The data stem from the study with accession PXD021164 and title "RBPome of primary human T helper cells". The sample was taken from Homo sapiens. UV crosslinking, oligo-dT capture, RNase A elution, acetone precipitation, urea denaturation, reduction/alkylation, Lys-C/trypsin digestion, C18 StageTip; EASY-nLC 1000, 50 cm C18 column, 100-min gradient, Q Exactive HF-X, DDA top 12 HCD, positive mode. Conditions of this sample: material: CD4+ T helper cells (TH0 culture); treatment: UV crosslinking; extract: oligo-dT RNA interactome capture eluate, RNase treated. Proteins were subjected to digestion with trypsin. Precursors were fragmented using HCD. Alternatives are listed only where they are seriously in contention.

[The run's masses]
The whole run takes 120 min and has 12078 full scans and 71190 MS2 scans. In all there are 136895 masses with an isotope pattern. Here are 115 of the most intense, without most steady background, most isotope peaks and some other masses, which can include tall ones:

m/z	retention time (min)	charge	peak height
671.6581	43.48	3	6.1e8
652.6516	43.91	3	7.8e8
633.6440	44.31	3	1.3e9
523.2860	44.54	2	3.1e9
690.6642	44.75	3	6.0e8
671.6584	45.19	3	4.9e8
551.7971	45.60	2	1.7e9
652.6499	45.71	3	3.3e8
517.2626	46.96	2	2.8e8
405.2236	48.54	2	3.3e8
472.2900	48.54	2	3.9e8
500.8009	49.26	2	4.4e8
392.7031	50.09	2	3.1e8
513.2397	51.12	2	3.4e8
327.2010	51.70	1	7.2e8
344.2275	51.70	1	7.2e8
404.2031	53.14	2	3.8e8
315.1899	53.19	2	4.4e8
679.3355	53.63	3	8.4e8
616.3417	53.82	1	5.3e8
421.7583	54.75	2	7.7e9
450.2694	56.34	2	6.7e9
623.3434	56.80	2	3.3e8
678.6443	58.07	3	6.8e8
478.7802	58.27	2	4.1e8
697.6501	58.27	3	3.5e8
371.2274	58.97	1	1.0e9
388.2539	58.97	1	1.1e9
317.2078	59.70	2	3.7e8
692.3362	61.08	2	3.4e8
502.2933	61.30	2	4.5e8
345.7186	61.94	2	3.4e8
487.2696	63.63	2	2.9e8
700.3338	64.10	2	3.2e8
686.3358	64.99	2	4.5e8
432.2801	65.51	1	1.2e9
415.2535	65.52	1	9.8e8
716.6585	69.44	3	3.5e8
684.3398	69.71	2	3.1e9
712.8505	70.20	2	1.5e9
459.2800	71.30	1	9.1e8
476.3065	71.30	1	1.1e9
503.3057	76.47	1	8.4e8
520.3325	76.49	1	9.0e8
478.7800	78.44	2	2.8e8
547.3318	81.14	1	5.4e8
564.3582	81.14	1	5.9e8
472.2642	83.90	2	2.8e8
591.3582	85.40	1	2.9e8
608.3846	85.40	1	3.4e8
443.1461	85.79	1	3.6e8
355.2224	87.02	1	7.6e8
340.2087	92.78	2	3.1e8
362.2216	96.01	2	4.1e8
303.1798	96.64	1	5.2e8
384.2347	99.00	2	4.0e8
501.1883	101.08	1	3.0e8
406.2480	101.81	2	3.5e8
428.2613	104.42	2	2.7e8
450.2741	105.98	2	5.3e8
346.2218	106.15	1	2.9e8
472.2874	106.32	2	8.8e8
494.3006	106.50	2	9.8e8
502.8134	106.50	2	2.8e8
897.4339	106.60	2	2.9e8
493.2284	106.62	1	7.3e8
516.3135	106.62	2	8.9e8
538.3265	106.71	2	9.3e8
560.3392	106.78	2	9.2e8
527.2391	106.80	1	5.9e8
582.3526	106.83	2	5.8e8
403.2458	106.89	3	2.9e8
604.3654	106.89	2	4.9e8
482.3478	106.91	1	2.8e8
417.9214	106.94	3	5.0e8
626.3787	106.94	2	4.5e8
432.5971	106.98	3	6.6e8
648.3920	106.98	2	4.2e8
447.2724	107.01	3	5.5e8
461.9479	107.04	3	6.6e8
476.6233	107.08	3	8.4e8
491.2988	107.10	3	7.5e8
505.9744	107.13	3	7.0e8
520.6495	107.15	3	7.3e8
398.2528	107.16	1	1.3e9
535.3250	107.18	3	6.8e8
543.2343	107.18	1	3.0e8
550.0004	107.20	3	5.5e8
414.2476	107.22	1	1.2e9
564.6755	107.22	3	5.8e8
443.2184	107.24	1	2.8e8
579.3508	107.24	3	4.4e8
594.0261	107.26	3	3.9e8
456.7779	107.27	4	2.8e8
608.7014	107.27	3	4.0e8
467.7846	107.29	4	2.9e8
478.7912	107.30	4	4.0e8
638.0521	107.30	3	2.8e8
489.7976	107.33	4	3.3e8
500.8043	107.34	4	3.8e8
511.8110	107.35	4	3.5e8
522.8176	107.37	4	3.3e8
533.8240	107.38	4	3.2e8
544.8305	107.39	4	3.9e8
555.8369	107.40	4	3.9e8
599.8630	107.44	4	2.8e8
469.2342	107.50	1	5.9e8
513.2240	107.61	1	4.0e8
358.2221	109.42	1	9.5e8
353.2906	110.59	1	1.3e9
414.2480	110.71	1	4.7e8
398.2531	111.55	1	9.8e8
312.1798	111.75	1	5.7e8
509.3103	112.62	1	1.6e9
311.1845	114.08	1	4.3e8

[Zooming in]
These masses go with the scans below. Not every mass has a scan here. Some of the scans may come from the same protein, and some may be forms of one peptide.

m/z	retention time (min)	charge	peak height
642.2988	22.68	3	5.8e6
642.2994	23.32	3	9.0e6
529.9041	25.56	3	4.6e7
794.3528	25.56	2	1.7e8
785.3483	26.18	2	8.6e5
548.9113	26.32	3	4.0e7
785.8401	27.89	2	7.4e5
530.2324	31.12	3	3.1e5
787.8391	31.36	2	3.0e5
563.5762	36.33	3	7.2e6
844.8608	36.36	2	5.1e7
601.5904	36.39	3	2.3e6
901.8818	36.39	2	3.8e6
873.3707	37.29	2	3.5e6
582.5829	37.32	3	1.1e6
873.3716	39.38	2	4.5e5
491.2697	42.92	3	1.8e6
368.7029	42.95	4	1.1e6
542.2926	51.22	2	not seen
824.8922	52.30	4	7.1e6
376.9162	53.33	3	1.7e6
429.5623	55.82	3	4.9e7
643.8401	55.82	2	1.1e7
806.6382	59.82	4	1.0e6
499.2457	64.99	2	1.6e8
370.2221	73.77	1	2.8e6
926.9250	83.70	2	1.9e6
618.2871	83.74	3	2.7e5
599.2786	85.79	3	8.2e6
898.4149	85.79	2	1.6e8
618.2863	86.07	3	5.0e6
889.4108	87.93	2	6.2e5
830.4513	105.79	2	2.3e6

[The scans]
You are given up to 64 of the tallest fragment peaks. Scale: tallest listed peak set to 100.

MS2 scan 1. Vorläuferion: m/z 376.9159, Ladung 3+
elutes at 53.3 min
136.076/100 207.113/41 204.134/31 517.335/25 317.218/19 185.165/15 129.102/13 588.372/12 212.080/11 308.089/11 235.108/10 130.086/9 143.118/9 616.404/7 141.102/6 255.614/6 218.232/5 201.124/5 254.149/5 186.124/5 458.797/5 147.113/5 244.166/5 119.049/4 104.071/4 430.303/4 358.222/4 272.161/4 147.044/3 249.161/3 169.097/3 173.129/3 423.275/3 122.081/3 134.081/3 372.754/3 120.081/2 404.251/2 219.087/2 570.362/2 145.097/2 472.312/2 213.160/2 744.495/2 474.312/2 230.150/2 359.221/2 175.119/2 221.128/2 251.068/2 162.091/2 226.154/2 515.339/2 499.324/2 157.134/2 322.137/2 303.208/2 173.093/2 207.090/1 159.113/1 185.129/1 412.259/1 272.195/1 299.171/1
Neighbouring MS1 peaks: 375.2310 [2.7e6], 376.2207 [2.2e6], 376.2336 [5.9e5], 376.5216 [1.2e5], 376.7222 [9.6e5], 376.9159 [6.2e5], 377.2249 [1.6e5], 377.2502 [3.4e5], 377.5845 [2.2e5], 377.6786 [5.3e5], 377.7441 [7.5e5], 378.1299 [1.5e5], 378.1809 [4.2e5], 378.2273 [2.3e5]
Best hit: VIATKVLGTVK (50%) or VLATKVLGTVK (50%)
Protein: Y-box-binding protein 1 (YBX1, P67809) (or a close relative)
Fragment ions (first sequence): y1-18 at 129.102, y1-17 at 130.086, y1 at 147.113, a2 at 185.165, b2 at 213.160, y7^2 at 372.754, y4 at 404.251, y8^2 at 423.275, y9^2 at 458.797, y5-18 at 499.324, y10^2 at 515.339, y5 at 517.335, y6 at 616.404, y7 at 744.495

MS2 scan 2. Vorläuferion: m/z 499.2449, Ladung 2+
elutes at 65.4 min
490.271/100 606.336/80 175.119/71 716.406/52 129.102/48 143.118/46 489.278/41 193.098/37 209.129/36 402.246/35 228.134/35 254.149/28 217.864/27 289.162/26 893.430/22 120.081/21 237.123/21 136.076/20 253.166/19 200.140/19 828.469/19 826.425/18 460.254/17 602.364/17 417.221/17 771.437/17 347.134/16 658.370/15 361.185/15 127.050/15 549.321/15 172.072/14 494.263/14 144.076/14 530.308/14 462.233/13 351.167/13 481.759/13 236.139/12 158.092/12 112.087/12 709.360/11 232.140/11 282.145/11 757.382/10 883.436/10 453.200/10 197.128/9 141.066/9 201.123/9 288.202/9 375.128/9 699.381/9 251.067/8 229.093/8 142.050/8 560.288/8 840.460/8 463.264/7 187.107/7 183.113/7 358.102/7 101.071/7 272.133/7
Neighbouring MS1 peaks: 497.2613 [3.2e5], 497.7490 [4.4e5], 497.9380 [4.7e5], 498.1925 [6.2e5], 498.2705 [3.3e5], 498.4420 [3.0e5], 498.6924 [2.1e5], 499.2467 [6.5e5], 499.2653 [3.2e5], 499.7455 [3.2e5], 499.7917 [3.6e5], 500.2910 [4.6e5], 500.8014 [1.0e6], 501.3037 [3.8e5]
Best hit: [Carbamidomethyl]-NGYGFINR (65%) or another sequence or form (35%)
Protein: Y-box-binding protein 1 (YBX1, P67809) (or a close relative), if the peptide is right
Fragment ions: immonium R-17 at 112.087, immonium F at 120.081, immonium Y at 136.076, a1 at 144.076, y1-17 at 158.092, b1 at 172.072, y1 at 175.119, b2 at 229.093, y2-17 at 272.133, y2 at 289.162, b3-17 at 375.128, y3 at 402.246, y5 at 606.336, y7 at 826.425

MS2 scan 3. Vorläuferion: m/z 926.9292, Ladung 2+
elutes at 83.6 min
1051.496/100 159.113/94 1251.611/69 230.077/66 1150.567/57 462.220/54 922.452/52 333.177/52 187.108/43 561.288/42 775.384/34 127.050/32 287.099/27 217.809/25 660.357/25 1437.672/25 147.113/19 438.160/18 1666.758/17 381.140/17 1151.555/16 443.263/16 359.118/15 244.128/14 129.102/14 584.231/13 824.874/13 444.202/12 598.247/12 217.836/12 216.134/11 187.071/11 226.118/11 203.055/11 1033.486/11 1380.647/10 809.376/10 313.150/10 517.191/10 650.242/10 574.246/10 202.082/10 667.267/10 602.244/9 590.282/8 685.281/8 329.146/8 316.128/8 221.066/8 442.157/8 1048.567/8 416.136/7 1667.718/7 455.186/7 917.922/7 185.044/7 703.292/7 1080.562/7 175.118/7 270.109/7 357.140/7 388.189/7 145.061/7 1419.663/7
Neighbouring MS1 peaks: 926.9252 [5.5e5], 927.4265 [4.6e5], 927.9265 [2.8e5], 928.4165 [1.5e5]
Best hit: SVGD[Carbamidomethyl]GETVEFDVVEGEK (85%) or another sequence or form (15%)
Protein: Y-box-binding protein 1 (YBX1, P67809) (or a close relative)
Fragment ions: y1-18 at 129.102, y1 at 147.113, a2 at 159.113, int. GE at 187.071, b2 at 187.108, int. GD[Carbamidomethyl]-28 at 202.082, a3 at 216.134, b3-18 at 226.118, int. GD[Carbamidomethyl] at 230.077, b3 at 244.128, int. GD[Carbamidomethyl]G at 287.099, int. VGD[Carbamidomethyl] at 329.146, y3 at 333.177, int. D[Carbamidomethyl]GE at 359.118, b5-18 at 455.186, y4 at 462.220, y5 at 561.288, a6 at 574.246, b6-18 at 584.231, b6 at 602.244, y6 at 660.357, b7-18 at 685.281, b7 at 703.292, y7 at 775.384, y15-18^2 at 824.874, precursor-18^2 at 917.922, y8 at 922.452, y9-18 at 1033.486, y9 at 1051.496, y10 at 1150.567, y11 at 1251.611, y12 at 1380.647, y13-18 at 1419.663, y13 at 1437.672, y15 at 1666.758

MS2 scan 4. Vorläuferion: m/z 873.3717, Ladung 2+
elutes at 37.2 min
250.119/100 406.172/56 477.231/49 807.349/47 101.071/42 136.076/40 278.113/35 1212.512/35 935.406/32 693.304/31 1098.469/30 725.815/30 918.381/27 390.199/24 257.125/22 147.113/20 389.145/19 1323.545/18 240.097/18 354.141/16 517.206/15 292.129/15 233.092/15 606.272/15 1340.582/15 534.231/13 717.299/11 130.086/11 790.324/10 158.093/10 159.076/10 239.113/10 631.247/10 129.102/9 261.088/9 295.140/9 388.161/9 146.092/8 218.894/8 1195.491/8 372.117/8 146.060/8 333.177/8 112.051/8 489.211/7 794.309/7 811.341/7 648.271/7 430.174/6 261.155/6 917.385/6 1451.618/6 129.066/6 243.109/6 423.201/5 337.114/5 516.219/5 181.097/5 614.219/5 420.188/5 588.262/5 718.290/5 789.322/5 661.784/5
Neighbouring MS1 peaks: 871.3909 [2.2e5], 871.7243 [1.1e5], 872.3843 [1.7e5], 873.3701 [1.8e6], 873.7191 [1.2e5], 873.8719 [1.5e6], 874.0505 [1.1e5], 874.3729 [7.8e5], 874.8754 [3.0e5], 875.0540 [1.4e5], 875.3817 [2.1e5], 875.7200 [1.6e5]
Best hit: NYQQNYQNSESGE[Carbamidomethyl]K (90%)
Protein: Y-box-binding protein 1 (YBX1, P67809)
Fragment ions: immonium Q at 101.071, y1-18 at 129.102, y1-17 at 130.086, immonium Y at 136.076, y1 at 147.113, int. QN at 243.109, a2 at 250.119, int. QQ at 257.125, b2-17 at 261.088, b2 at 278.113, int. YQ at 292.129, y2 at 333.177, b3-18 at 388.161, b3-17 at 389.145, y3 at 390.199, b3 at 406.172, int. YQQ at 420.188, y4 at 477.231, b4-18 at 516.219, b4-17 at 517.206, b4 at 534.231, y5-18 at 588.262, y5 at 606.272, b5-17 at 631.247, b5 at 648.271, y11-18^2 at 661.784, y6 at 693.304, y12-18^2 at 725.815, y7-17 at 790.324, b6-17 at 794.309, y7 at 807.349, b6 at 811.341, y8-17 at 918.381, y8 at 935.406, y9 at 1098.469, y10-17 at 1195.491, y10 at 1212.512, y11-17 at 1323.545, y11 at 1340.582

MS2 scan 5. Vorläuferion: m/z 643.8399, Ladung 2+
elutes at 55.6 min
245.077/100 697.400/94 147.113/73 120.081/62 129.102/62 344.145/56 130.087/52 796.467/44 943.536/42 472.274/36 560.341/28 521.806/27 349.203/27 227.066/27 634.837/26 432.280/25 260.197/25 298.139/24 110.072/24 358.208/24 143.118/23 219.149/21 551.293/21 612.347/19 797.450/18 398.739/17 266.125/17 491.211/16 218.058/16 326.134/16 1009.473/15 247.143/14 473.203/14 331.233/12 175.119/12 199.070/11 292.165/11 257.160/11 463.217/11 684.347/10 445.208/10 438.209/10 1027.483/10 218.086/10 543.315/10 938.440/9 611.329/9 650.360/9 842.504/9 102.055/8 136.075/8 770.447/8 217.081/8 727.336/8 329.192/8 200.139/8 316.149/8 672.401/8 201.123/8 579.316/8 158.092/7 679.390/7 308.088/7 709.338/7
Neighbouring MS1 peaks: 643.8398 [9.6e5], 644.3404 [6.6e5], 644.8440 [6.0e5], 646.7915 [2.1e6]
Best hit: EDVFVHQTAIK (99%)
Protein: Y-box-binding protein 1 (YBX1, P67809) (or a close relative)
Fragment ions: a1 at 102.055, immonium H at 110.072, immonium F at 120.081, y1-18 at 129.102, y1-17 at 130.087, y1 at 147.113, a2 at 217.081, int. VF-28 at 219.149, b2-18 at 227.066, b2 at 245.077, int. VF at 247.143, y2 at 260.197, int. HQ at 266.125, a3 at 316.149, b3-18 at 326.134, y3 at 331.233, b3 at 344.145, y6^2 at 349.203, y7^2 at 398.739, y4 at 432.280, int. HQTA at 438.209, a4 at 463.217, y8^2 at 472.274, b4-18 at 473.203, b4 at 491.211, y9^2 at 521.806, y5-17 at 543.315, y5 at 560.341, y10^2 at 579.316, precursor-18^2 at 634.837, y6-18 at 679.390, y6 at 697.400, b6-18 at 709.338, b6 at 727.336, y7 at 796.467, b8-18 at 938.440, y8 at 943.536, b9-18 at 1009.473, b9 at 1027.483

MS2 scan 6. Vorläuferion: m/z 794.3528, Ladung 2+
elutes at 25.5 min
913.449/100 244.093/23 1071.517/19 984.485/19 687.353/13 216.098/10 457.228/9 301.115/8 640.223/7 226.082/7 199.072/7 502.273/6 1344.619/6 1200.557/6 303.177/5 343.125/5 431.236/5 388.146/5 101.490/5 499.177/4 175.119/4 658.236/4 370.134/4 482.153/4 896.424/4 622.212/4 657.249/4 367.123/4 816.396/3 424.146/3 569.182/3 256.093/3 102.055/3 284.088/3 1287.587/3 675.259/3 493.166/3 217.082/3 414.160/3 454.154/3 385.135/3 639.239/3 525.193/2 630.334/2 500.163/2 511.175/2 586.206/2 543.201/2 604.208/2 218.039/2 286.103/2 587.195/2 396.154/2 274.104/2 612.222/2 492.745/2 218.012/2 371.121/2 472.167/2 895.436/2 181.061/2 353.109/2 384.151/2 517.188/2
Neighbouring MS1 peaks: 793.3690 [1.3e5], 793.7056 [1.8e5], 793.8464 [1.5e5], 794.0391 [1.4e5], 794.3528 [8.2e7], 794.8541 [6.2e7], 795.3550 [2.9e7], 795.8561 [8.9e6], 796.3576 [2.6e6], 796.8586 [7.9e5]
Best hit: NEGSESAPEGQAQQR (99%)
Protein: Y-box-binding protein 1 (YBX1, P67809)
Fragment ions: immonium E at 102.055, y1 at 175.119, int. SE-18 at 199.072, a2 at 216.098, int. SE at 217.082, b2-18 at 226.082, b2 at 244.093, int. EGS-18 at 256.093, int. EGS at 274.104, b3-17 at 284.088, b3 at 301.115, y2 at 303.177, b4-18 at 370.134, b4-17 at 371.121, b4 at 388.146, y3 at 431.236, y8^2 at 457.228, y9^2 at 492.745, b5-18 at 499.177, b5-17 at 500.163, y4 at 502.273, b5 at 517.188, b6-18 at 586.206, b6-17 at 587.195, y5 at 630.334, b7-18 at 657.249, b7-17 at 658.236, b7 at 675.259, y6 at 687.353, y7 at 816.396, y8-18 at 895.436, y8-17 at 896.424, y8 at 913.449, y9 at 984.485, y10 at 1071.517, y11 at 1200.557, y12 at 1287.587, y13 at 1344.619

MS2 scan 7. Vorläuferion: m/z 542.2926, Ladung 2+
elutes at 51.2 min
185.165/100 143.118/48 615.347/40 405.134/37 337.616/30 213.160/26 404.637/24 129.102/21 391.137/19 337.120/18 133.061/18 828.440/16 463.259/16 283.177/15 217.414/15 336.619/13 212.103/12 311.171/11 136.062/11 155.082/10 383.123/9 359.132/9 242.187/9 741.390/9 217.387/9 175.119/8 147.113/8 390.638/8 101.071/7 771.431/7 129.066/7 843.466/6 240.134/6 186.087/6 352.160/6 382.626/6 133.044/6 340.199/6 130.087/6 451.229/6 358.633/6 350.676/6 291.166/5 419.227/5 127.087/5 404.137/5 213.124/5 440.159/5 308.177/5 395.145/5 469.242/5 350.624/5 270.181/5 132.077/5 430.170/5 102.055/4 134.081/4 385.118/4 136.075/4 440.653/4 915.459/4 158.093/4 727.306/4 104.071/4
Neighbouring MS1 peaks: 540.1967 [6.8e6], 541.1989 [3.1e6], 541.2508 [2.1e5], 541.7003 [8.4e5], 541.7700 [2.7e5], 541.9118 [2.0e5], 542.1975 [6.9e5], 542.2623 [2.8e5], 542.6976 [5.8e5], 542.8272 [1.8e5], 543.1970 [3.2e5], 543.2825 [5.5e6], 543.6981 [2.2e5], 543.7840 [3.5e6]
Best hit: TGPGGVPVQGSK (90%)
Protein: Y-box-binding protein 1 (YBX1, P67809)
Fragment ions: immonium Q at 101.071, y1-18 at 129.102, y1-17 at 130.087, y1 at 147.113, y3 at 291.166, y6^2 at 308.177, b5-18 at 352.160, y4 at 419.227, b6-18 at 451.229, y10^2 at 463.259, b6 at 469.242, y6 at 615.347, y8 at 771.431

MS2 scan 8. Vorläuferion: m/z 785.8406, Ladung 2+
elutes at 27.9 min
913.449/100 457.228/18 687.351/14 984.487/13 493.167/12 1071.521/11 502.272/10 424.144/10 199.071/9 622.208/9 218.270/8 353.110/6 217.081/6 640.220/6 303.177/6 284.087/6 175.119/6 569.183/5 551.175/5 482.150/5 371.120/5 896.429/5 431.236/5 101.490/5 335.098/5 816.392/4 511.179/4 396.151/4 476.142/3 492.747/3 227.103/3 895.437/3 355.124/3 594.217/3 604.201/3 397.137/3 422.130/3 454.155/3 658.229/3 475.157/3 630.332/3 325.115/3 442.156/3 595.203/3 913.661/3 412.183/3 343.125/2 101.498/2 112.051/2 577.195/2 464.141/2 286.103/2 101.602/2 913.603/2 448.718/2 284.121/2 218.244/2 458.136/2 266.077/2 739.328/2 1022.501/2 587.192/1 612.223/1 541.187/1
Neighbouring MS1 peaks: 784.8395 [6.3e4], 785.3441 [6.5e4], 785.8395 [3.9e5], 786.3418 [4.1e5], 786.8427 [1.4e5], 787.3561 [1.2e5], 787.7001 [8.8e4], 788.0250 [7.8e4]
Against scan 6, the neutral mass is about 17.02 Da lighter. Recurring here: scan 6's y5, y6, y7, y8, y8^2, y9, y9^2 and y10. Shifted by that mass: that scan's b3 to 284.087, b4 to 371.120, b7 to 658.229.
Best hit: N[Ammonia-loss]EGSESAPEGQAQQR (70%) or another sequence or form (30%)
Protein: Y-box-binding protein 1 (YBX1, P67809), if the peptide is right
Fragment ions: y1 at 175.119, a2 at 199.071, int. SE at 217.081, int. PE at 227.103, b3-18 at 266.077, b3 at 284.087, y2 at 303.177, a4 at 343.125, b4-18 at 353.110, b4 at 371.120, int. PEGQ at 412.183, y3 at 431.236, y8-17^2 at 448.718, y8^2 at 457.228, b5-18 at 482.150, y9^2 at 492.747, y4 at 502.272, b6-18 at 569.183, b6 at 587.192, y5 at 630.332, b7-18 at 640.220, b7 at 658.229, y6 at 687.351, y7 at 816.392, y8-18 at 895.437, y8-17 at 896.429, y8 at 913.449, y9 at 984.487, y10 at 1071.521

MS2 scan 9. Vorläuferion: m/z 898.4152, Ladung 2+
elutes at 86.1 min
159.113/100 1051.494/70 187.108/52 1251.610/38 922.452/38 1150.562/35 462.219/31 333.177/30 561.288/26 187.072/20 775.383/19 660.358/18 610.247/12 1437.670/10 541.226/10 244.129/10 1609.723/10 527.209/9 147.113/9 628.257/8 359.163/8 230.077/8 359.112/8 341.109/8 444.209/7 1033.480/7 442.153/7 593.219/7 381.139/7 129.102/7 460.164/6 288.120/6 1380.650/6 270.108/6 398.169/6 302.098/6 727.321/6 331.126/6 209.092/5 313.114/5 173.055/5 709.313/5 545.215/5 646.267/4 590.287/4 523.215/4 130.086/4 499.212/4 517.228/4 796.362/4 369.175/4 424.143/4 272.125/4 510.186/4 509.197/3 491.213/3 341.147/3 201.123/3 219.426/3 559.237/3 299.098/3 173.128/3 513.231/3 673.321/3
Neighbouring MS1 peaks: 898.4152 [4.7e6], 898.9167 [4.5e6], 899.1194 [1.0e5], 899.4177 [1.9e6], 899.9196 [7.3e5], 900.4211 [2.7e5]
Compared with scan 3, this peptide measures about 57.03 Da lighter. The peaks in common include scan 3's y6, y7, y8, y9, y10, y11, y12 and y13. Shifted by that mass: that scan's b6 to 545.215, b7 to 646.267, y15 to 1609.723.
Best hit: SVGDGETVEFDVVEGEK (99%)
Protein: Y-box-binding protein 1 (YBX1, P67809) (or a close relative)
Fragment ions: y1-18 at 129.102, y1-17 at 130.086, y1 at 147.113, a2 at 159.113, int. GD at 173.055, int. TV-28 at 173.128, int. GE at 187.072, b2 at 187.108, int. TV at 201.123, int. GDG at 230.077, b3 at 244.129, int. GET-18 at 270.108, int. VGD at 272.125, int. GET at 288.120, int. DGE at 302.098, y3 at 333.177, b4-18 at 341.147, b5-18 at 398.169, y4-18 at 444.209, y4 at 462.219, int. VEFD at 491.213, a6 at 517.228, b6-18 at 527.209, b6 at 545.215, y5 at 561.288, b7-18 at 628.257, b7 at 646.267, y6 at 660.358, b8-18 at 727.321, y7 at 775.383, y15-18^2 at 796.362, y8 at 922.452, y9-18 at 1033.480, y9 at 1051.494, y10 at 1150.562, y11 at 1251.610, y12 at 1380.650, y13 at 1437.670, y15 at 1609.723

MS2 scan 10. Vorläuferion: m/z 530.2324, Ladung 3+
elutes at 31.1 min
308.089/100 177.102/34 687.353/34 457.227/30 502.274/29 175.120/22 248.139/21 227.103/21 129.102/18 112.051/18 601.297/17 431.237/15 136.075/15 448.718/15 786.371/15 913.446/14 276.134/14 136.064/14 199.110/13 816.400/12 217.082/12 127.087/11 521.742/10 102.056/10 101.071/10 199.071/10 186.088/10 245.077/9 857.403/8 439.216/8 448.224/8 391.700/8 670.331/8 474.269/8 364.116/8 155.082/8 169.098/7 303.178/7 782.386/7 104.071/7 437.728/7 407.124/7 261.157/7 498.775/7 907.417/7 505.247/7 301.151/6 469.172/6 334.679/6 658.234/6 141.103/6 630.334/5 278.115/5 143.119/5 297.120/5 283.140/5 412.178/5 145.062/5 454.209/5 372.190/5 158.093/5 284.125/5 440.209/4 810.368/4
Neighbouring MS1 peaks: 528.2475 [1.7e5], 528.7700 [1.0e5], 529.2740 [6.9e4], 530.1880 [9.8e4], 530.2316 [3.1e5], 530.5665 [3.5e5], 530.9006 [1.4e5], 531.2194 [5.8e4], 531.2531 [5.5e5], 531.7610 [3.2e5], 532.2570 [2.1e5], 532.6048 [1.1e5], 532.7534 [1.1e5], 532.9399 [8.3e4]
Relative to scan 6, the neutral mass is about 0.98 Da heavier. The peaks in common include that scan's y2, y3, y4, y5, y6, y7, y8 and y8^2. Moved by the same mass: that scan's b2 to 245.077.
Best hit: N[Deamidated]EGSESAPEGQAQQR (98%)
Protein: Y-box-binding protein 1 (YBX1, P67809)
Fragment ions: immonium Q at 101.071, immonium E at 102.056, y1-17 at 158.093, y1 at 175.120, a2 at 217.082, b2 at 245.077, int. PEG at 284.125, y2 at 303.178, y3 at 431.237, y8-18^2 at 448.224, y8-17^2 at 448.718, y8^2 at 457.227, y4 at 502.274, y5 at 630.334, b7-18 at 658.234, y6-17 at 670.331, y6 at 687.353, y7 at 816.400, y8 at 913.446

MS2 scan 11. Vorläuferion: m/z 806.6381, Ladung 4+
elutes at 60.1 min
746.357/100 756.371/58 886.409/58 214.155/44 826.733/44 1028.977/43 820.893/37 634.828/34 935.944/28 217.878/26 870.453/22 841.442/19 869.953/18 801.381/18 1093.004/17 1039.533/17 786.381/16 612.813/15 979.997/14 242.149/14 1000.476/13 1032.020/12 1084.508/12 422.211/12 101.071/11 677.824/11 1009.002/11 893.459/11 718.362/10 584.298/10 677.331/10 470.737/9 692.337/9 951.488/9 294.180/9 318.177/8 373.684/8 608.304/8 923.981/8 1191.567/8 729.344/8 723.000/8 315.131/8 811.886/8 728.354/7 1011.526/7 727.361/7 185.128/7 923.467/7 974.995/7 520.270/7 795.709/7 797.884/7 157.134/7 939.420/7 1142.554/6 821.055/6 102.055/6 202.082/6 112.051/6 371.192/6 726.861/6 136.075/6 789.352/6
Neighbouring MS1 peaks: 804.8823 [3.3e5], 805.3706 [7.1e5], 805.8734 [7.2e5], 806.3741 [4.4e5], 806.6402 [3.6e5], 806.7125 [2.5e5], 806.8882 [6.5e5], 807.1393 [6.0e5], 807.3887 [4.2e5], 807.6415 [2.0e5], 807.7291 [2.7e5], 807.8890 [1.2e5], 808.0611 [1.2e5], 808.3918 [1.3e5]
Best hit: RPQYSNPPVQGEVMEGADNQGAGEQGRPVR (90%)
Protein: Y-box-binding protein 1 (YBX1, P67809)
Fragment ions: immonium Q at 101.071, immonium E at 102.055, immonium Y at 136.075, int. SN at 202.082, int. PPV at 294.180, int. QGE at 315.131, b6^2 at 373.684, b7^2 at 422.211, b8^2 at 470.737, b9^2 at 520.270, b10^2 at 584.298, int. PPVQGE at 608.304, b11^2 at 612.813, y12^2 at 634.828, b12^2 at 677.331, y13^2 at 692.337, b13-17^2 at 718.362, b13^2 at 726.861, b13^2 iso1 at 727.361, b6-18 at 728.354, b6-17 at 729.344, b6 at 746.357, y15^2 at 756.371, y16-18^2 at 811.886, y16^2 at 820.893, y24^3 at 826.733, y17^2 at 886.409, y18^2 at 935.944, y19^2 at 1000.476, y20^2 at 1028.977, b9 at 1039.533, y21-17^2 at 1084.508, y21^2 at 1093.004, y22^2 at 1142.554

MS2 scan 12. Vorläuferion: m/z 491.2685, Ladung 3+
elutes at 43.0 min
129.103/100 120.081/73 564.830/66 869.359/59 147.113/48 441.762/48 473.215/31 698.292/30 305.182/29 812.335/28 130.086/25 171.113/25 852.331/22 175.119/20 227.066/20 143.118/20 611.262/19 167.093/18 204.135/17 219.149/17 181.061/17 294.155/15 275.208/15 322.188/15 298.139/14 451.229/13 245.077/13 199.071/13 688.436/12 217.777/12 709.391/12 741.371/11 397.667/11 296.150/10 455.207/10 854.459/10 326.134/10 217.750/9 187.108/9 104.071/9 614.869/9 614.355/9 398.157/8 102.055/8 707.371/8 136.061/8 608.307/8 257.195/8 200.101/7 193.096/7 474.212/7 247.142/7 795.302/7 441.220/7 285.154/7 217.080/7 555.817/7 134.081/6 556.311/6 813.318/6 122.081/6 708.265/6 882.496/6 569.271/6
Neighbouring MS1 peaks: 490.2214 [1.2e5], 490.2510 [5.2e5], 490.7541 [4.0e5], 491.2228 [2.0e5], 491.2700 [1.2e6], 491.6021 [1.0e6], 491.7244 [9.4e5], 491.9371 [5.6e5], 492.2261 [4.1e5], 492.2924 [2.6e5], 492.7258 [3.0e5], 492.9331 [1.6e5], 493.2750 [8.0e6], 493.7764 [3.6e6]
Compared with scan 5, this peptide measures about 185.12 Da heavier. The peaks in common include that scan's b2 and y1. Shifted by that mass, divided by the ion's charge: scan 5's y6^2 to 441.762 (y7^2 here), y8^2 to 564.830 (y9^2 here).
Best hit: EDVFVH[Carbamidomethyl]QTAIKK (90%)
Protein: Y-box-binding protein 1 (YBX1, P67809) (or a close relative)
Fragment ions: a1 at 102.055, immonium F at 120.081, y1-18 at 129.103, y1-17 at 130.086, y1 at 147.113, a2 at 217.080, b2-18 at 227.066, b2 at 245.077, y2-18 at 257.195, y2 at 275.208, b3-18 at 326.134, y7^2 at 441.762, y9-17^2 at 556.311, y9^2 at 564.830, y6 at 688.436

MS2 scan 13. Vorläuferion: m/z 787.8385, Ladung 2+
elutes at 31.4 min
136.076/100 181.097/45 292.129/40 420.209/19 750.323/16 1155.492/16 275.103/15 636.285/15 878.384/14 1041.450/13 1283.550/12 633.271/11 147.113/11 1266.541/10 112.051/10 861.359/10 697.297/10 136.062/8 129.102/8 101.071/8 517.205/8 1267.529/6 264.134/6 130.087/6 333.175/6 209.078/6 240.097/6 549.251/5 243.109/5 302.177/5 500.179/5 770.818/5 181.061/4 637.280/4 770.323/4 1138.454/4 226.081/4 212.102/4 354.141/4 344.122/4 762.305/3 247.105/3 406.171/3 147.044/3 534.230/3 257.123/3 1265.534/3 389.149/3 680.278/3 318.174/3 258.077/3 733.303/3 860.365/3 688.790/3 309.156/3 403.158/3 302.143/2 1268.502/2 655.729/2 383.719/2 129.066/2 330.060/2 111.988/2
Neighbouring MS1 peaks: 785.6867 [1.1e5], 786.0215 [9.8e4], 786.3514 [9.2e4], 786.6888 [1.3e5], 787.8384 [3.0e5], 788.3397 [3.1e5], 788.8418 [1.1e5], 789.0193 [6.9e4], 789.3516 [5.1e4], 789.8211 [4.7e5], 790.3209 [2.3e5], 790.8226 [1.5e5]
Compared with scan 4, this peptide measures about 171.07 Da lighter. The peaks in common include that scan's y1. Moved by the same mass: that scan's y7 to 636.285 (y6 here), y10 to 1041.450 (y9 here).
Best hit: YQQNYQNSESGEK (99%)
Protein: Y-box-binding protein 1 (YBX1, P67809)
Fragment ions: immonium Q at 101.071, y1-18 at 129.102, y1-17 at 130.087, immonium Y at 136.076, y1 at 147.113, int. QN at 243.109, int. QQ at 257.123, a2 at 264.134, b2-17 at 275.103, b2 at 292.129, y3 at 333.175, b3-17 at 403.158, int. QNY at 406.171, y4 at 420.209, b4-17 at 517.205, b4 at 534.230, y5 at 549.251, y11-18^2 at 633.271, y6 at 636.285, b5 at 697.297, y7-17 at 733.303, y7 at 750.323, y8-18 at 860.365, y8-17 at 861.359, y8 at 878.384, y9 at 1041.450, b9-17 at 1138.454, y11-18 at 1265.534, y11 at 1283.550

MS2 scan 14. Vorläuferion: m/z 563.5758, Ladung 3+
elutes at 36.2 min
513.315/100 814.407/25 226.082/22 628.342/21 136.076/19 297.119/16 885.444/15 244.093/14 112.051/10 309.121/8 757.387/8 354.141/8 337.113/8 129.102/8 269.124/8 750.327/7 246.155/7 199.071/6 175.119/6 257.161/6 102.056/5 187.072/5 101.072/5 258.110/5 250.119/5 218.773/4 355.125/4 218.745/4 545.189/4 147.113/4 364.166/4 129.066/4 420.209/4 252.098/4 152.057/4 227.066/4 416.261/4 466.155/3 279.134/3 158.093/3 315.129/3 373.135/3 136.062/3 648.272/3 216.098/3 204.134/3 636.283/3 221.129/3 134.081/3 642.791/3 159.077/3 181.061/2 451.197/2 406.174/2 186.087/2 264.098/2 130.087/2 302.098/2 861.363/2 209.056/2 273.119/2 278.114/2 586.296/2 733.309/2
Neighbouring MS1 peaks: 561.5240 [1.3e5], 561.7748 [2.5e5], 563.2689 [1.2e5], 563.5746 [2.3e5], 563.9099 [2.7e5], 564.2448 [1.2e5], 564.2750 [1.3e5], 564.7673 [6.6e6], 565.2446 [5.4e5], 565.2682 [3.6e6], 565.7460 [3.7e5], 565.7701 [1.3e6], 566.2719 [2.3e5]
Relative to scan 4, this peptide measures about 57.02 Da lighter. Recurring here: that scan's b2, b3, b5 and y1. Shifted by that mass: that scan's y4 to 420.209, y6 to 636.283, y7 to 750.327.
Best hit: NYQQNYQNSESGEK (90%)
Protein: Y-box-binding protein 1 (YBX1, P67809)
Fragment ions: immonium Q at 101.072, immonium E at 102.056, y1-18 at 129.102, y1-17 at 130.087, immonium Y at 136.076, y1 at 147.113, a2 at 250.119, b2 at 278.114, b3 at 406.174, y4 at 420.209, y6 at 636.283, b5 at 648.272, y7 at 750.327, y8-17 at 861.363

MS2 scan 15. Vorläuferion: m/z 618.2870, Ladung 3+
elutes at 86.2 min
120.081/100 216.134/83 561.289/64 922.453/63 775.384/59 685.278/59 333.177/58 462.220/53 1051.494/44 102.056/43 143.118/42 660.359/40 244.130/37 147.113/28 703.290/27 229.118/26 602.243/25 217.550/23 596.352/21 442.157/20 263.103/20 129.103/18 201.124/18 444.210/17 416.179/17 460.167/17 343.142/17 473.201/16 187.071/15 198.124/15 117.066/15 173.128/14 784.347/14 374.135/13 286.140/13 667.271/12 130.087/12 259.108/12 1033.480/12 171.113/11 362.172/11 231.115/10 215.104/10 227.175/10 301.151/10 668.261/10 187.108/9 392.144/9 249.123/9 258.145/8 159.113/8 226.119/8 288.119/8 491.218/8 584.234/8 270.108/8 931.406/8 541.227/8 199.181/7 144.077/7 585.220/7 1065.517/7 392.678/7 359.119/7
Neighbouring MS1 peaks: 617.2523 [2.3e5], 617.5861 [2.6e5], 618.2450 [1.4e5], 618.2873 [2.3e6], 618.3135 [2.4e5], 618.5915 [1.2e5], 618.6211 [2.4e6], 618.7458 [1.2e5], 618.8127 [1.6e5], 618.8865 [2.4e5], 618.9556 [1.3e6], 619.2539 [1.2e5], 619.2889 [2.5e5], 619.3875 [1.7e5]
Same neutral mass as scan 3, in a different charge state, but 3 min later. A modification may sit on another residue here, which would move the fragments between the two sites. The peaks in common include that scan's y1, y3, y4, y5, y6, y7, y8 and y9.
Best hit: [Carbamidomethyl]-SVGDGETVEFDVVEGEK (60%) or SVGD[Carbamidomethyl]GETVEFDVVEGEK (5%) or another sequence or form (35%)
Protein: Y-box-binding protein 1 (YBX1, P67809) (or a close relative), if the peptide is right
Fragment ions (first sequence): immonium E at 102.056, a1 at 117.066, immonium F at 120.081, y1-18 at 129.103, y1-17 at 130.087, y1 at 147.113, int. TV-28 at 173.128, int. GE at 187.071, int. DV-28 at 187.108, int. TV at 201.124, int. DV at 215.104, a2 at 216.134, b2-18 at 226.119, int. VE at 229.118, b2 at 244.130, y2-18 at 258.145, int. FD at 263.103, int. GET-18 at 270.108, int. VEG at 286.140, int. GET at 288.119, b3 at 301.151, y3 at 333.177, int. GDGE at 359.119, int. FDV at 362.172, int. EFD-18 at 374.135, int. EFD at 392.144, b4 at 416.179, y4-18 at 444.210, y4 at 462.220, b5 at 473.201, int. VEFD at 491.218, y5 at 561.289, b6-18 at 584.234, b6 at 602.243, y6 at 660.359, b7-18 at 685.278, b7 at 703.290, y7 at 775.384, b8-18 at 784.347, y8 at 922.453, b9 at 931.406, y9-18 at 1033.480, y9 at 1051.494

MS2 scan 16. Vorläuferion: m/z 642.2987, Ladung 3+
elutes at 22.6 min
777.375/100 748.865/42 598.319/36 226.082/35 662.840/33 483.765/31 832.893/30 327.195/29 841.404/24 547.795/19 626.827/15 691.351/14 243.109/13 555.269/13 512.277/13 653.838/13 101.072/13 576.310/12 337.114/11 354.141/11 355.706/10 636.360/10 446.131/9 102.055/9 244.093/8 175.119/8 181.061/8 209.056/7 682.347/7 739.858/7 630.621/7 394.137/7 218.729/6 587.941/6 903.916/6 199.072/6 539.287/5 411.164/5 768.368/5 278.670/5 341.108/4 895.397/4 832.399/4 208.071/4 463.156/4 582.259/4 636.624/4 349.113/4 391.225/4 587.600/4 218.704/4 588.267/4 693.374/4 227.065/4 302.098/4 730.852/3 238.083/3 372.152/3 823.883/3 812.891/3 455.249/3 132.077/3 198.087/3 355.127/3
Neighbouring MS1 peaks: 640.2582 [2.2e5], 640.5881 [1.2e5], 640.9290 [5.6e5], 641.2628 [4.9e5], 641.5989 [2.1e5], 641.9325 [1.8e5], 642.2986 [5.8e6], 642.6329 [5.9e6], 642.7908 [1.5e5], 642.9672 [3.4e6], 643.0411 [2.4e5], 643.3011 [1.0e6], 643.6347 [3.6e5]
Best hit: ENQGDE[Carbamidomethyl]TQGQQPPQRR (40%) or ENQGD[Carbamidomethyl]ETQGQQPPQRR (30%) or another sequence or form (30%)
Protein: Y-box-binding protein 1 (YBX1, P67809), if the peptide is right
Fragment ions (first sequence): immonium Q at 101.072, a1 at 102.055, y1 at 175.119, b2-18 at 226.082, b2-17 at 227.065, int. NQ at 243.109, b2 at 244.093, y4^2 at 278.670, int. DE[Carbamidomethyl] at 302.098, y5^2 at 327.195, b3-18 at 354.141, b3-17 at 355.127, b3 at 372.152, y6^2 at 391.225, b4-18 at 411.164, y8^2 at 483.765, y9-17^2 at 539.287, y9^2 at 547.795, y10^2 at 598.319, y5-17 at 636.360, precursor-17^3 at 636.624, y11-18^2 at 682.347, y11^2 at 691.351, y12-18^2 at 739.858, y12^2 at 748.865, y13-18^2 at 768.368, y13^2 at 777.375, y14-18^2 at 832.399, y14-17^2 at 832.893, y14^2 at 841.404

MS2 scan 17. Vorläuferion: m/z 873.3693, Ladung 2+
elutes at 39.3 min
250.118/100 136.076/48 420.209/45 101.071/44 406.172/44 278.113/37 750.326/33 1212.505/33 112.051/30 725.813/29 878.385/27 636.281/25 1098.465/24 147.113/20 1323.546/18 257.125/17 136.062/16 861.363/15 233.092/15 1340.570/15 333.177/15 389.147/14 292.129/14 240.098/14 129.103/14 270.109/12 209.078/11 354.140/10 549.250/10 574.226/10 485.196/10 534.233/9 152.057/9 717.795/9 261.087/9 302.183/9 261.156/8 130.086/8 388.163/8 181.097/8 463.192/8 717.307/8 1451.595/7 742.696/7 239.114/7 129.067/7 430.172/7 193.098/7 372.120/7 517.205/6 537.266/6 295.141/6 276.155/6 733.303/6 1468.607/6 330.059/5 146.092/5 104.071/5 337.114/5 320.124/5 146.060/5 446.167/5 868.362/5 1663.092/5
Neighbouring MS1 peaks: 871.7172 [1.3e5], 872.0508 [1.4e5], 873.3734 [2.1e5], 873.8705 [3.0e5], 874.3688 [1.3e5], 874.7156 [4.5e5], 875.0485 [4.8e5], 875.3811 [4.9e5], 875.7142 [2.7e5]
Best hit: none found

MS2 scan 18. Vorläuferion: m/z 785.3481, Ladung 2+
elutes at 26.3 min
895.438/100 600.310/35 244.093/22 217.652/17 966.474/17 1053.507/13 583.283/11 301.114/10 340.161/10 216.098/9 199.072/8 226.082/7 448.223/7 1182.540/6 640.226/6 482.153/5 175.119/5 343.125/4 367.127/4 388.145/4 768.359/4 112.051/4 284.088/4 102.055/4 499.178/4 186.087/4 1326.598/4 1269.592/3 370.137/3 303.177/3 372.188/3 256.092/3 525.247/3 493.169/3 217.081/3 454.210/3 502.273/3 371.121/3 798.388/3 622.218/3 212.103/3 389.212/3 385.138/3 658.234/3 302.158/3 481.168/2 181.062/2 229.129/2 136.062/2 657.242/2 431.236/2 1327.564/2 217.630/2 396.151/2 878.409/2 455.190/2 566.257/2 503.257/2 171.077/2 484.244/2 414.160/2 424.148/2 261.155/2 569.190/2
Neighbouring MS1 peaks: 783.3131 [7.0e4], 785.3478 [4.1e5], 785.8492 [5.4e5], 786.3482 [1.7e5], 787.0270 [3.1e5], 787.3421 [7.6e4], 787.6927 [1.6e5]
Relative to scan 6, the neutral mass is about 18.01 Da lighter. Recurring here: scan 6's b2, b3, b4, y1, y2, y3 and y4. Shifted by that mass, divided by the ion's charge: that scan's y7 to 798.388, y8 to 895.438, y8^2 to 448.223, y9 to 966.474, y10 to 1053.507.
Best hit: NEGSESAPE[Dehydrated]GQAQQR (85%) or another sequence or form (15%)
Protein: Y-box-binding protein 1 (YBX1, P67809)
Fragment ions: immonium E at 102.055, y1 at 175.119, int. GQ at 186.087, int. SE-18 at 199.072, a2 at 216.098, int. SE at 217.081, b2-18 at 226.082, b2 at 244.093, b3-17 at 284.088, b3 at 301.114, y2 at 303.177, b4-18 at 370.137, b4-17 at 371.121, b4 at 388.145, y3 at 431.236, y8^2 at 448.223, b5-18 at 499.178, y4 at 502.273, b7-18 at 657.242, b7-17 at 658.234, y7 at 798.388, y8-17 at 878.409, y8 at 895.438, y9 at 966.474, y10 at 1053.507, y11 at 1182.540, y12 at 1269.592, y13 at 1326.598

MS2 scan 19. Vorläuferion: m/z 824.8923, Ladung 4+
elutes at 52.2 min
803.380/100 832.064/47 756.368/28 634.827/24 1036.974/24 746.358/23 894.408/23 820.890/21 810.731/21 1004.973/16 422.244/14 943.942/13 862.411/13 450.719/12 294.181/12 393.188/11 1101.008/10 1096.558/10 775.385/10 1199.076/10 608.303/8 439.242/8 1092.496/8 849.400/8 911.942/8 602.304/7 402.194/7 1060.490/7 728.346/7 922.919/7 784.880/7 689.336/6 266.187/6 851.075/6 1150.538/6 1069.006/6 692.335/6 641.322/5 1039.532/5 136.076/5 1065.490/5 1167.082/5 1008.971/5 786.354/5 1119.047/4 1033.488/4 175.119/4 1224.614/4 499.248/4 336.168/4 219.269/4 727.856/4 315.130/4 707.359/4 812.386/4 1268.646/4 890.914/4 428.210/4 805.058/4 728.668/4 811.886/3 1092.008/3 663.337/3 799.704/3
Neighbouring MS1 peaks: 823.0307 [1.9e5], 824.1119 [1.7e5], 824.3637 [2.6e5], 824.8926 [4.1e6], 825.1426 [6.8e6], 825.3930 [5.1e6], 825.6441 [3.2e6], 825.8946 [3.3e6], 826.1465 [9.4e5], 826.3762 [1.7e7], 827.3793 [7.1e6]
Compared with scan 11, this peptide measures about 73.02 Da heavier. Shared peaks include that scan's y12^2, y13^2, y15^2 and y16^2. Shifted by that mass, divided by the ion's charge: scan 11's y19^2 to 1036.974 (y20^2 here).
Best hit: [Carbamidomethyl]-RPQYSNPPVQGEVM[Oxidation]EGADNQGAGEQGRPVR (65%) or another sequence or form (35%)
Protein: Y-box-binding protein 1 (YBX1, P67809), if the peptide is right
Fragment ions: immonium Y at 136.076, y1 at 175.119, int. PPV at 294.181, int. QGE at 315.130, b5-18^2 at 336.168, b6-18^2 at 393.188, b6^2 at 402.194, b3 at 439.242, b7^2 at 450.719, b8^2 at 499.248, b4 at 602.304, int. PPVQGE at 608.303, y12^2 at 634.827, b11^2 at 641.322, b5 at 689.336, y13^2 at 692.335, y14^2 at 727.856, y15^2 at 756.368, a6 at 775.385, b6-17 at 786.354, b6 at 803.380, y16-18^2 at 811.886, y16-18^2 iso1 at 812.386, y16^2 at 820.890, y24^3 at 832.064, y17-64^2 at 862.411, y17^2 at 894.408, y18-64^2 at 911.942, y18^2 at 943.942, y20-64^2 at 1004.973, y20^2 at 1036.974, y21-64^2 at 1069.006, y21-18^2 at 1092.008, y21-17^2 at 1092.496, b9 at 1096.558, y21^2 at 1101.008, y22^2 at 1150.538, b10 at 1224.614, y12 at 1268.646

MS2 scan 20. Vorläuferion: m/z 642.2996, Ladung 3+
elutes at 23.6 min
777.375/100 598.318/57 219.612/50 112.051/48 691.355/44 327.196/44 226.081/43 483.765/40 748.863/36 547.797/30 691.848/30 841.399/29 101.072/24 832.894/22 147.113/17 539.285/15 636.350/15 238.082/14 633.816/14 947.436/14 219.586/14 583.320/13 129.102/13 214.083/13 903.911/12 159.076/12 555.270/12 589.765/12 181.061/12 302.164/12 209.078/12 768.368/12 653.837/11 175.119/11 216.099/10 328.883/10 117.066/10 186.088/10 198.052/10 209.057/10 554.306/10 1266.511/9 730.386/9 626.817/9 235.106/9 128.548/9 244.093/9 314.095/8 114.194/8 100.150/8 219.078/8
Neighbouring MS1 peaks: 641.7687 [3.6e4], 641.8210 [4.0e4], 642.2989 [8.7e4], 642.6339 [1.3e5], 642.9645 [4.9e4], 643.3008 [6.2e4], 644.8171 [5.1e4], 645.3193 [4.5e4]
Best hit: ENQGDE[Carbamidomethyl]TQGQQPPQRR (75%) or another sequence or form (25%)
Protein: Y-box-binding protein 1 (YBX1, P67809), if the peptide is right
Fragment ions: immonium Q at 101.072, y1 at 175.119, int. QG at 186.088, a2 at 216.099, b2-18 at 226.081, b2 at 244.093, y5^2 at 327.196, y8^2 at 483.765, y9-17^2 at 539.285, y9^2 at 547.797, y10^2 at 598.318, y11^2 at 691.355, y12^2 at 748.863, y13-18^2 at 768.368, y13^2 at 777.375, y14-17^2 at 832.894, y14^2 at 841.399

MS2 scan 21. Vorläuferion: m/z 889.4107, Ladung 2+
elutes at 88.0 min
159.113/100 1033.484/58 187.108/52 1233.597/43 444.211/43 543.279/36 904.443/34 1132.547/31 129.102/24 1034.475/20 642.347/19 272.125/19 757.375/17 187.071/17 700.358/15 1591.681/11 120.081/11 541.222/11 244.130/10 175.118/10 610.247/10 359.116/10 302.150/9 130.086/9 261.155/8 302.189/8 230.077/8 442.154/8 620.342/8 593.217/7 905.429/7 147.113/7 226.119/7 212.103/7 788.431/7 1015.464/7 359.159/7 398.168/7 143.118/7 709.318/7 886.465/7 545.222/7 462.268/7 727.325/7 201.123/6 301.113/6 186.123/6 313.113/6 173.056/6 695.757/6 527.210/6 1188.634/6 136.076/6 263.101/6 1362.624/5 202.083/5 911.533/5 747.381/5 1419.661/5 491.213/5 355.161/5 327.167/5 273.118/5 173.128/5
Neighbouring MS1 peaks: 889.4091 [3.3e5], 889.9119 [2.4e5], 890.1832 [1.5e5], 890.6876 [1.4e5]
Best hit: SVGDGETVEFDVVEGE[Dehydrated]K (45%) or SVGDGETVEFDVVE[Dehydrated]GEK (40%)
Protein: Y-box-binding protein 1 (YBX1, P67809) (or a close relative)
Fragment ions (first sequence): immonium F at 120.081, y1-18 at 129.102, y1-17 at 130.086, y1 at 147.113, a2 at 159.113, int. GD at 173.056, int. TV-28 at 173.128, int. GE at 187.071, b2 at 187.108, int. TV at 201.123, b3-18 at 226.119, int. GDG at 230.077, b3 at 244.130, int. FD at 263.101, int. VGD at 272.125, b4 at 359.159, b5-18 at 398.168, y4 at 444.211, int. VEFD at 491.213, b6-18 at 527.210, y5 at 543.279, b6 at 545.222, y6 at 642.347, b8-18 at 727.325, y7 at 757.375, y8 at 904.443, y9-18 at 1015.464, y9 at 1033.484, y10 at 1132.547, y11 at 1233.597, y12 at 1362.624, y13 at 1419.661

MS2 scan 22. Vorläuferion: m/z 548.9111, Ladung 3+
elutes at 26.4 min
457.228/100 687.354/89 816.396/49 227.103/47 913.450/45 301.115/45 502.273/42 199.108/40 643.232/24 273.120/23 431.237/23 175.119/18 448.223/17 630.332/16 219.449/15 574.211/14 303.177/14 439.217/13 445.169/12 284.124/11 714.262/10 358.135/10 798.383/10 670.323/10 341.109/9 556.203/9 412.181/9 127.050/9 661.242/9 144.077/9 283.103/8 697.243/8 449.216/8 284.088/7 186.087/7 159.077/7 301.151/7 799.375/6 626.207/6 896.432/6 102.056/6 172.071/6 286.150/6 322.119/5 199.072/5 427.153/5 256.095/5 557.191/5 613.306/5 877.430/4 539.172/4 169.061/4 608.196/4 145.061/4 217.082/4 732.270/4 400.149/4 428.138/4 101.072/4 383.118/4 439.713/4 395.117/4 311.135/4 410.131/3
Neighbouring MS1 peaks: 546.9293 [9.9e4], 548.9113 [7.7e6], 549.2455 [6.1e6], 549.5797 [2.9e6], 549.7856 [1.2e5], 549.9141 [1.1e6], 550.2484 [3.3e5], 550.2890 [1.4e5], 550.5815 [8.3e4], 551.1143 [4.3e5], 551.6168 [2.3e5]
Against scan 6, the neutral mass is about 57.02 Da heavier. Shared peaks include that scan's y2, y3, y4, y5, y6, y7, y8 and y8^2. Shifted by that mass: that scan's b2 to 301.115, b3 to 358.135, b4 to 445.169, b5 to 574.211.
Best hit: [Carbamidomethyl]-NEGSESAPEGQAQQR (75%) or NE[Carbamidomethyl]GSESAPEGQAQQR (10%)
Protein: Y-box-binding protein 1 (YBX1, P67809)
Fragment ions (first sequence): immonium Q at 101.072, immonium E at 102.056, int. GS-18 at 127.050, a1 at 144.077, int. GS at 145.061, int. SA at 159.077, b1 at 172.071, y1 at 175.119, int. GQ at 186.087, int. SE-18 at 199.072, int. PE-28 at 199.108, int. SE at 217.082, int. PE at 227.103, a2 at 273.120, b2-18 at 283.103, b2-17 at 284.088, int. PEG at 284.124, y2-17 at 286.150, b2 at 301.115, y2 at 303.177, b3-17 at 341.109, b3 at 358.135, int. PEGQ at 412.181, b4-18 at 427.153, b4-17 at 428.138, y3 at 431.237, b4 at 445.169, y8-18^2 at 448.223, y8^2 at 457.228, y4 at 502.273, b5-18 at 556.203, b5 at 574.211, y5-17 at 613.306, y5 at 630.332, b6-18 at 643.232, b6 at 661.242, y6-17 at 670.323, y6 at 687.354, b7-18 at 714.262, y7-18 at 798.383, y7-17 at 799.375, y7 at 816.396, y8 at 913.450

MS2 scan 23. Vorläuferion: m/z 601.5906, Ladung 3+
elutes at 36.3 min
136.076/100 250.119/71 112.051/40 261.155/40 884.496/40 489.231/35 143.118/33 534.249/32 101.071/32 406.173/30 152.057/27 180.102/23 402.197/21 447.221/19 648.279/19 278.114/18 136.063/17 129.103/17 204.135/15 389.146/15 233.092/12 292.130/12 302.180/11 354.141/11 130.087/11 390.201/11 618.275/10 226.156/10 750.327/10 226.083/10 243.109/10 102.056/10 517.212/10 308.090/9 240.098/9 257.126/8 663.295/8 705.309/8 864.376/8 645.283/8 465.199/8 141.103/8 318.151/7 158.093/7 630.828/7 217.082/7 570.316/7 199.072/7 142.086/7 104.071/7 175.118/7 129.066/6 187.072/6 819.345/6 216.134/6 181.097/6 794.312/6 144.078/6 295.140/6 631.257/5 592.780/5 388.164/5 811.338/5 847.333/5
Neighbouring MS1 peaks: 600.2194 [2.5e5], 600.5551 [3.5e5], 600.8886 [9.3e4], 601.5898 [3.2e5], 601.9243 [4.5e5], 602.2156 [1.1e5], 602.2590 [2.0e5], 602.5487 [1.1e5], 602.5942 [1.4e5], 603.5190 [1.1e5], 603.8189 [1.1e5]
Compared with scan 4, the neutral mass is about 57.02 Da heavier. The peaks in common include that scan's b2, b3, b5 and b6. Moved by the same mass: scan 4's y2 to 390.201 (y3 here), y3 to 447.221 (y4 here), y4 to 534.249 (y5 here), y5 to 663.295 (y6 here), y6 to 750.327 (y7 here).
Best hit: NYQQNYQNSESGEKN (99%)
Protein: Y-box-binding protein 1 (YBX1, P67809)
Fragment ions: immonium Q at 101.071, immonium E at 102.056, immonium Y at 136.076, int. GE at 187.072, int. SE-18 at 199.072, int. SE at 217.082, int. QN at 243.109, a2 at 250.119, int. QQ at 257.126, y2 at 261.155, b2 at 278.114, int. YQ at 292.130, b3-18 at 388.164, b3-17 at 389.146, y3 at 390.201, int. SGEK at 402.197, b3 at 406.173, y4 at 447.221, b4-17 at 517.212, y5 at 534.249, b5-17 at 631.257, y6-18 at 645.283, b5 at 648.279, y6 at 663.295, y7 at 750.327, b6-17 at 794.312, b6 at 811.338, y8-17 at 847.333, y8 at 864.376

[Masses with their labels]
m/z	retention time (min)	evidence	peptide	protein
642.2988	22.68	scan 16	ENQGDE[Carbamidomethyl]TQGQQPPQRR (only a guess)	YBX1, if the peptide is right
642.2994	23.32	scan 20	ENQGDE[Carbamidomethyl]TQGQQPPQRR (uncertain)	YBX1, if the peptide is right
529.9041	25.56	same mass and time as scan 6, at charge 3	NEGSESAPEGQAQQR	YBX1
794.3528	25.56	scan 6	NEGSESAPEGQAQQR	YBX1
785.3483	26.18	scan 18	NEGSESAPE[Dehydrated]GQAQQR	YBX1
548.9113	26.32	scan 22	[Carbamidomethyl]-NEGSESAPEGQAQQR (site uncertain)	YBX1
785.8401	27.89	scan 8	N[Ammonia-loss]EGSESAPEGQAQQR (uncertain)	YBX1, if the peptide is right
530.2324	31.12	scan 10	N[Deamidated]EGSESAPEGQAQQR	YBX1
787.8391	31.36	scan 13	YQQNYQNSESGEK	YBX1
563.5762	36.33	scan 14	NYQQNYQNSESGEK	YBX1
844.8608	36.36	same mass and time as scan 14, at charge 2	NYQQNYQNSESGEK	YBX1
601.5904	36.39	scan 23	NYQQNYQNSESGEKN	YBX1
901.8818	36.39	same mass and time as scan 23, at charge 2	NYQQNYQNSESGEKN	YBX1
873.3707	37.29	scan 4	NYQQNYQNSESGE[Carbamidomethyl]K	YBX1
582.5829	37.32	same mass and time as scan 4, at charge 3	NYQQNYQNSESGE[Carbamidomethyl]K	YBX1
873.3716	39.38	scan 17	unknown	-
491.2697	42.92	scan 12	EDVFVH[Carbamidomethyl]QTAIKK	YBX1 (or a close relative)
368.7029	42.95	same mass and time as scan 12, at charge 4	EDVFVH[Carbamidomethyl]QTAIKK	YBX1 (or a close relative)
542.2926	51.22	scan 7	TGPGGVPVQGSK	YBX1
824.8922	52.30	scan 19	[Carbamidomethyl]-RPQYSNPPVQGEVM[Oxidation]EGADNQGAGEQGRPVR (uncertain)	YBX1, if the peptide is right
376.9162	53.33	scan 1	VIATKVLGTVK (I or L uncertain)	YBX1 (or a close relative)
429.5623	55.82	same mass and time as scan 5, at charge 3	EDVFVHQTAIK	YBX1 (or a close relative)
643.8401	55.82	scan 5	EDVFVHQTAIK	YBX1 (or a close relative)
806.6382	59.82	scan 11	RPQYSNPPVQGEVMEGADNQGAGEQGRPVR	YBX1
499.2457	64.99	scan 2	[Carbamidomethyl]-NGYGFINR (uncertain)	YBX1 (or a close relative), if the peptide is right
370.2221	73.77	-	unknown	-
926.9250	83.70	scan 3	SVGD[Carbamidomethyl]GETVEFDVVEGEK	YBX1 (or a close relative)
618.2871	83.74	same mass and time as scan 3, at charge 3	SVGD[Carbamidomethyl]GETVEFDVVEGEK	YBX1 (or a close relative)
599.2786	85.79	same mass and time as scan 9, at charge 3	SVGDGETVEFDVVEGEK	YBX1 (or a close relative)
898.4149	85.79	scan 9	SVGDGETVEFDVVEGEK	YBX1 (or a close relative)
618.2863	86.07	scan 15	[Carbamidomethyl]-SVGDGETVEFDVVEGEK (uncertain)	YBX1 (or a close relative), if the peptide is right
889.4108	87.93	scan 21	SVGDGETVEFDVVEGE[Dehydrated]K (site uncertain)	YBX1 (or a close relative)
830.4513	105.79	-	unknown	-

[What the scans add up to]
- Scans 1, 3, 4, 5, 6, 7, 9, 10, 11, 12, 13, 14, 18, 21, 22 and 23: 10 peptides of Y-box-binding protein 1 (YBX1, P67809). These scans cover residues 54-64, 82-93, 102-118, 126-137, 157-185 and 205-234 of its 324 residues. 4 of the peptides could also come from a close relative. Scans 2, 8, 15, 16, 19 and 20 may belong here too.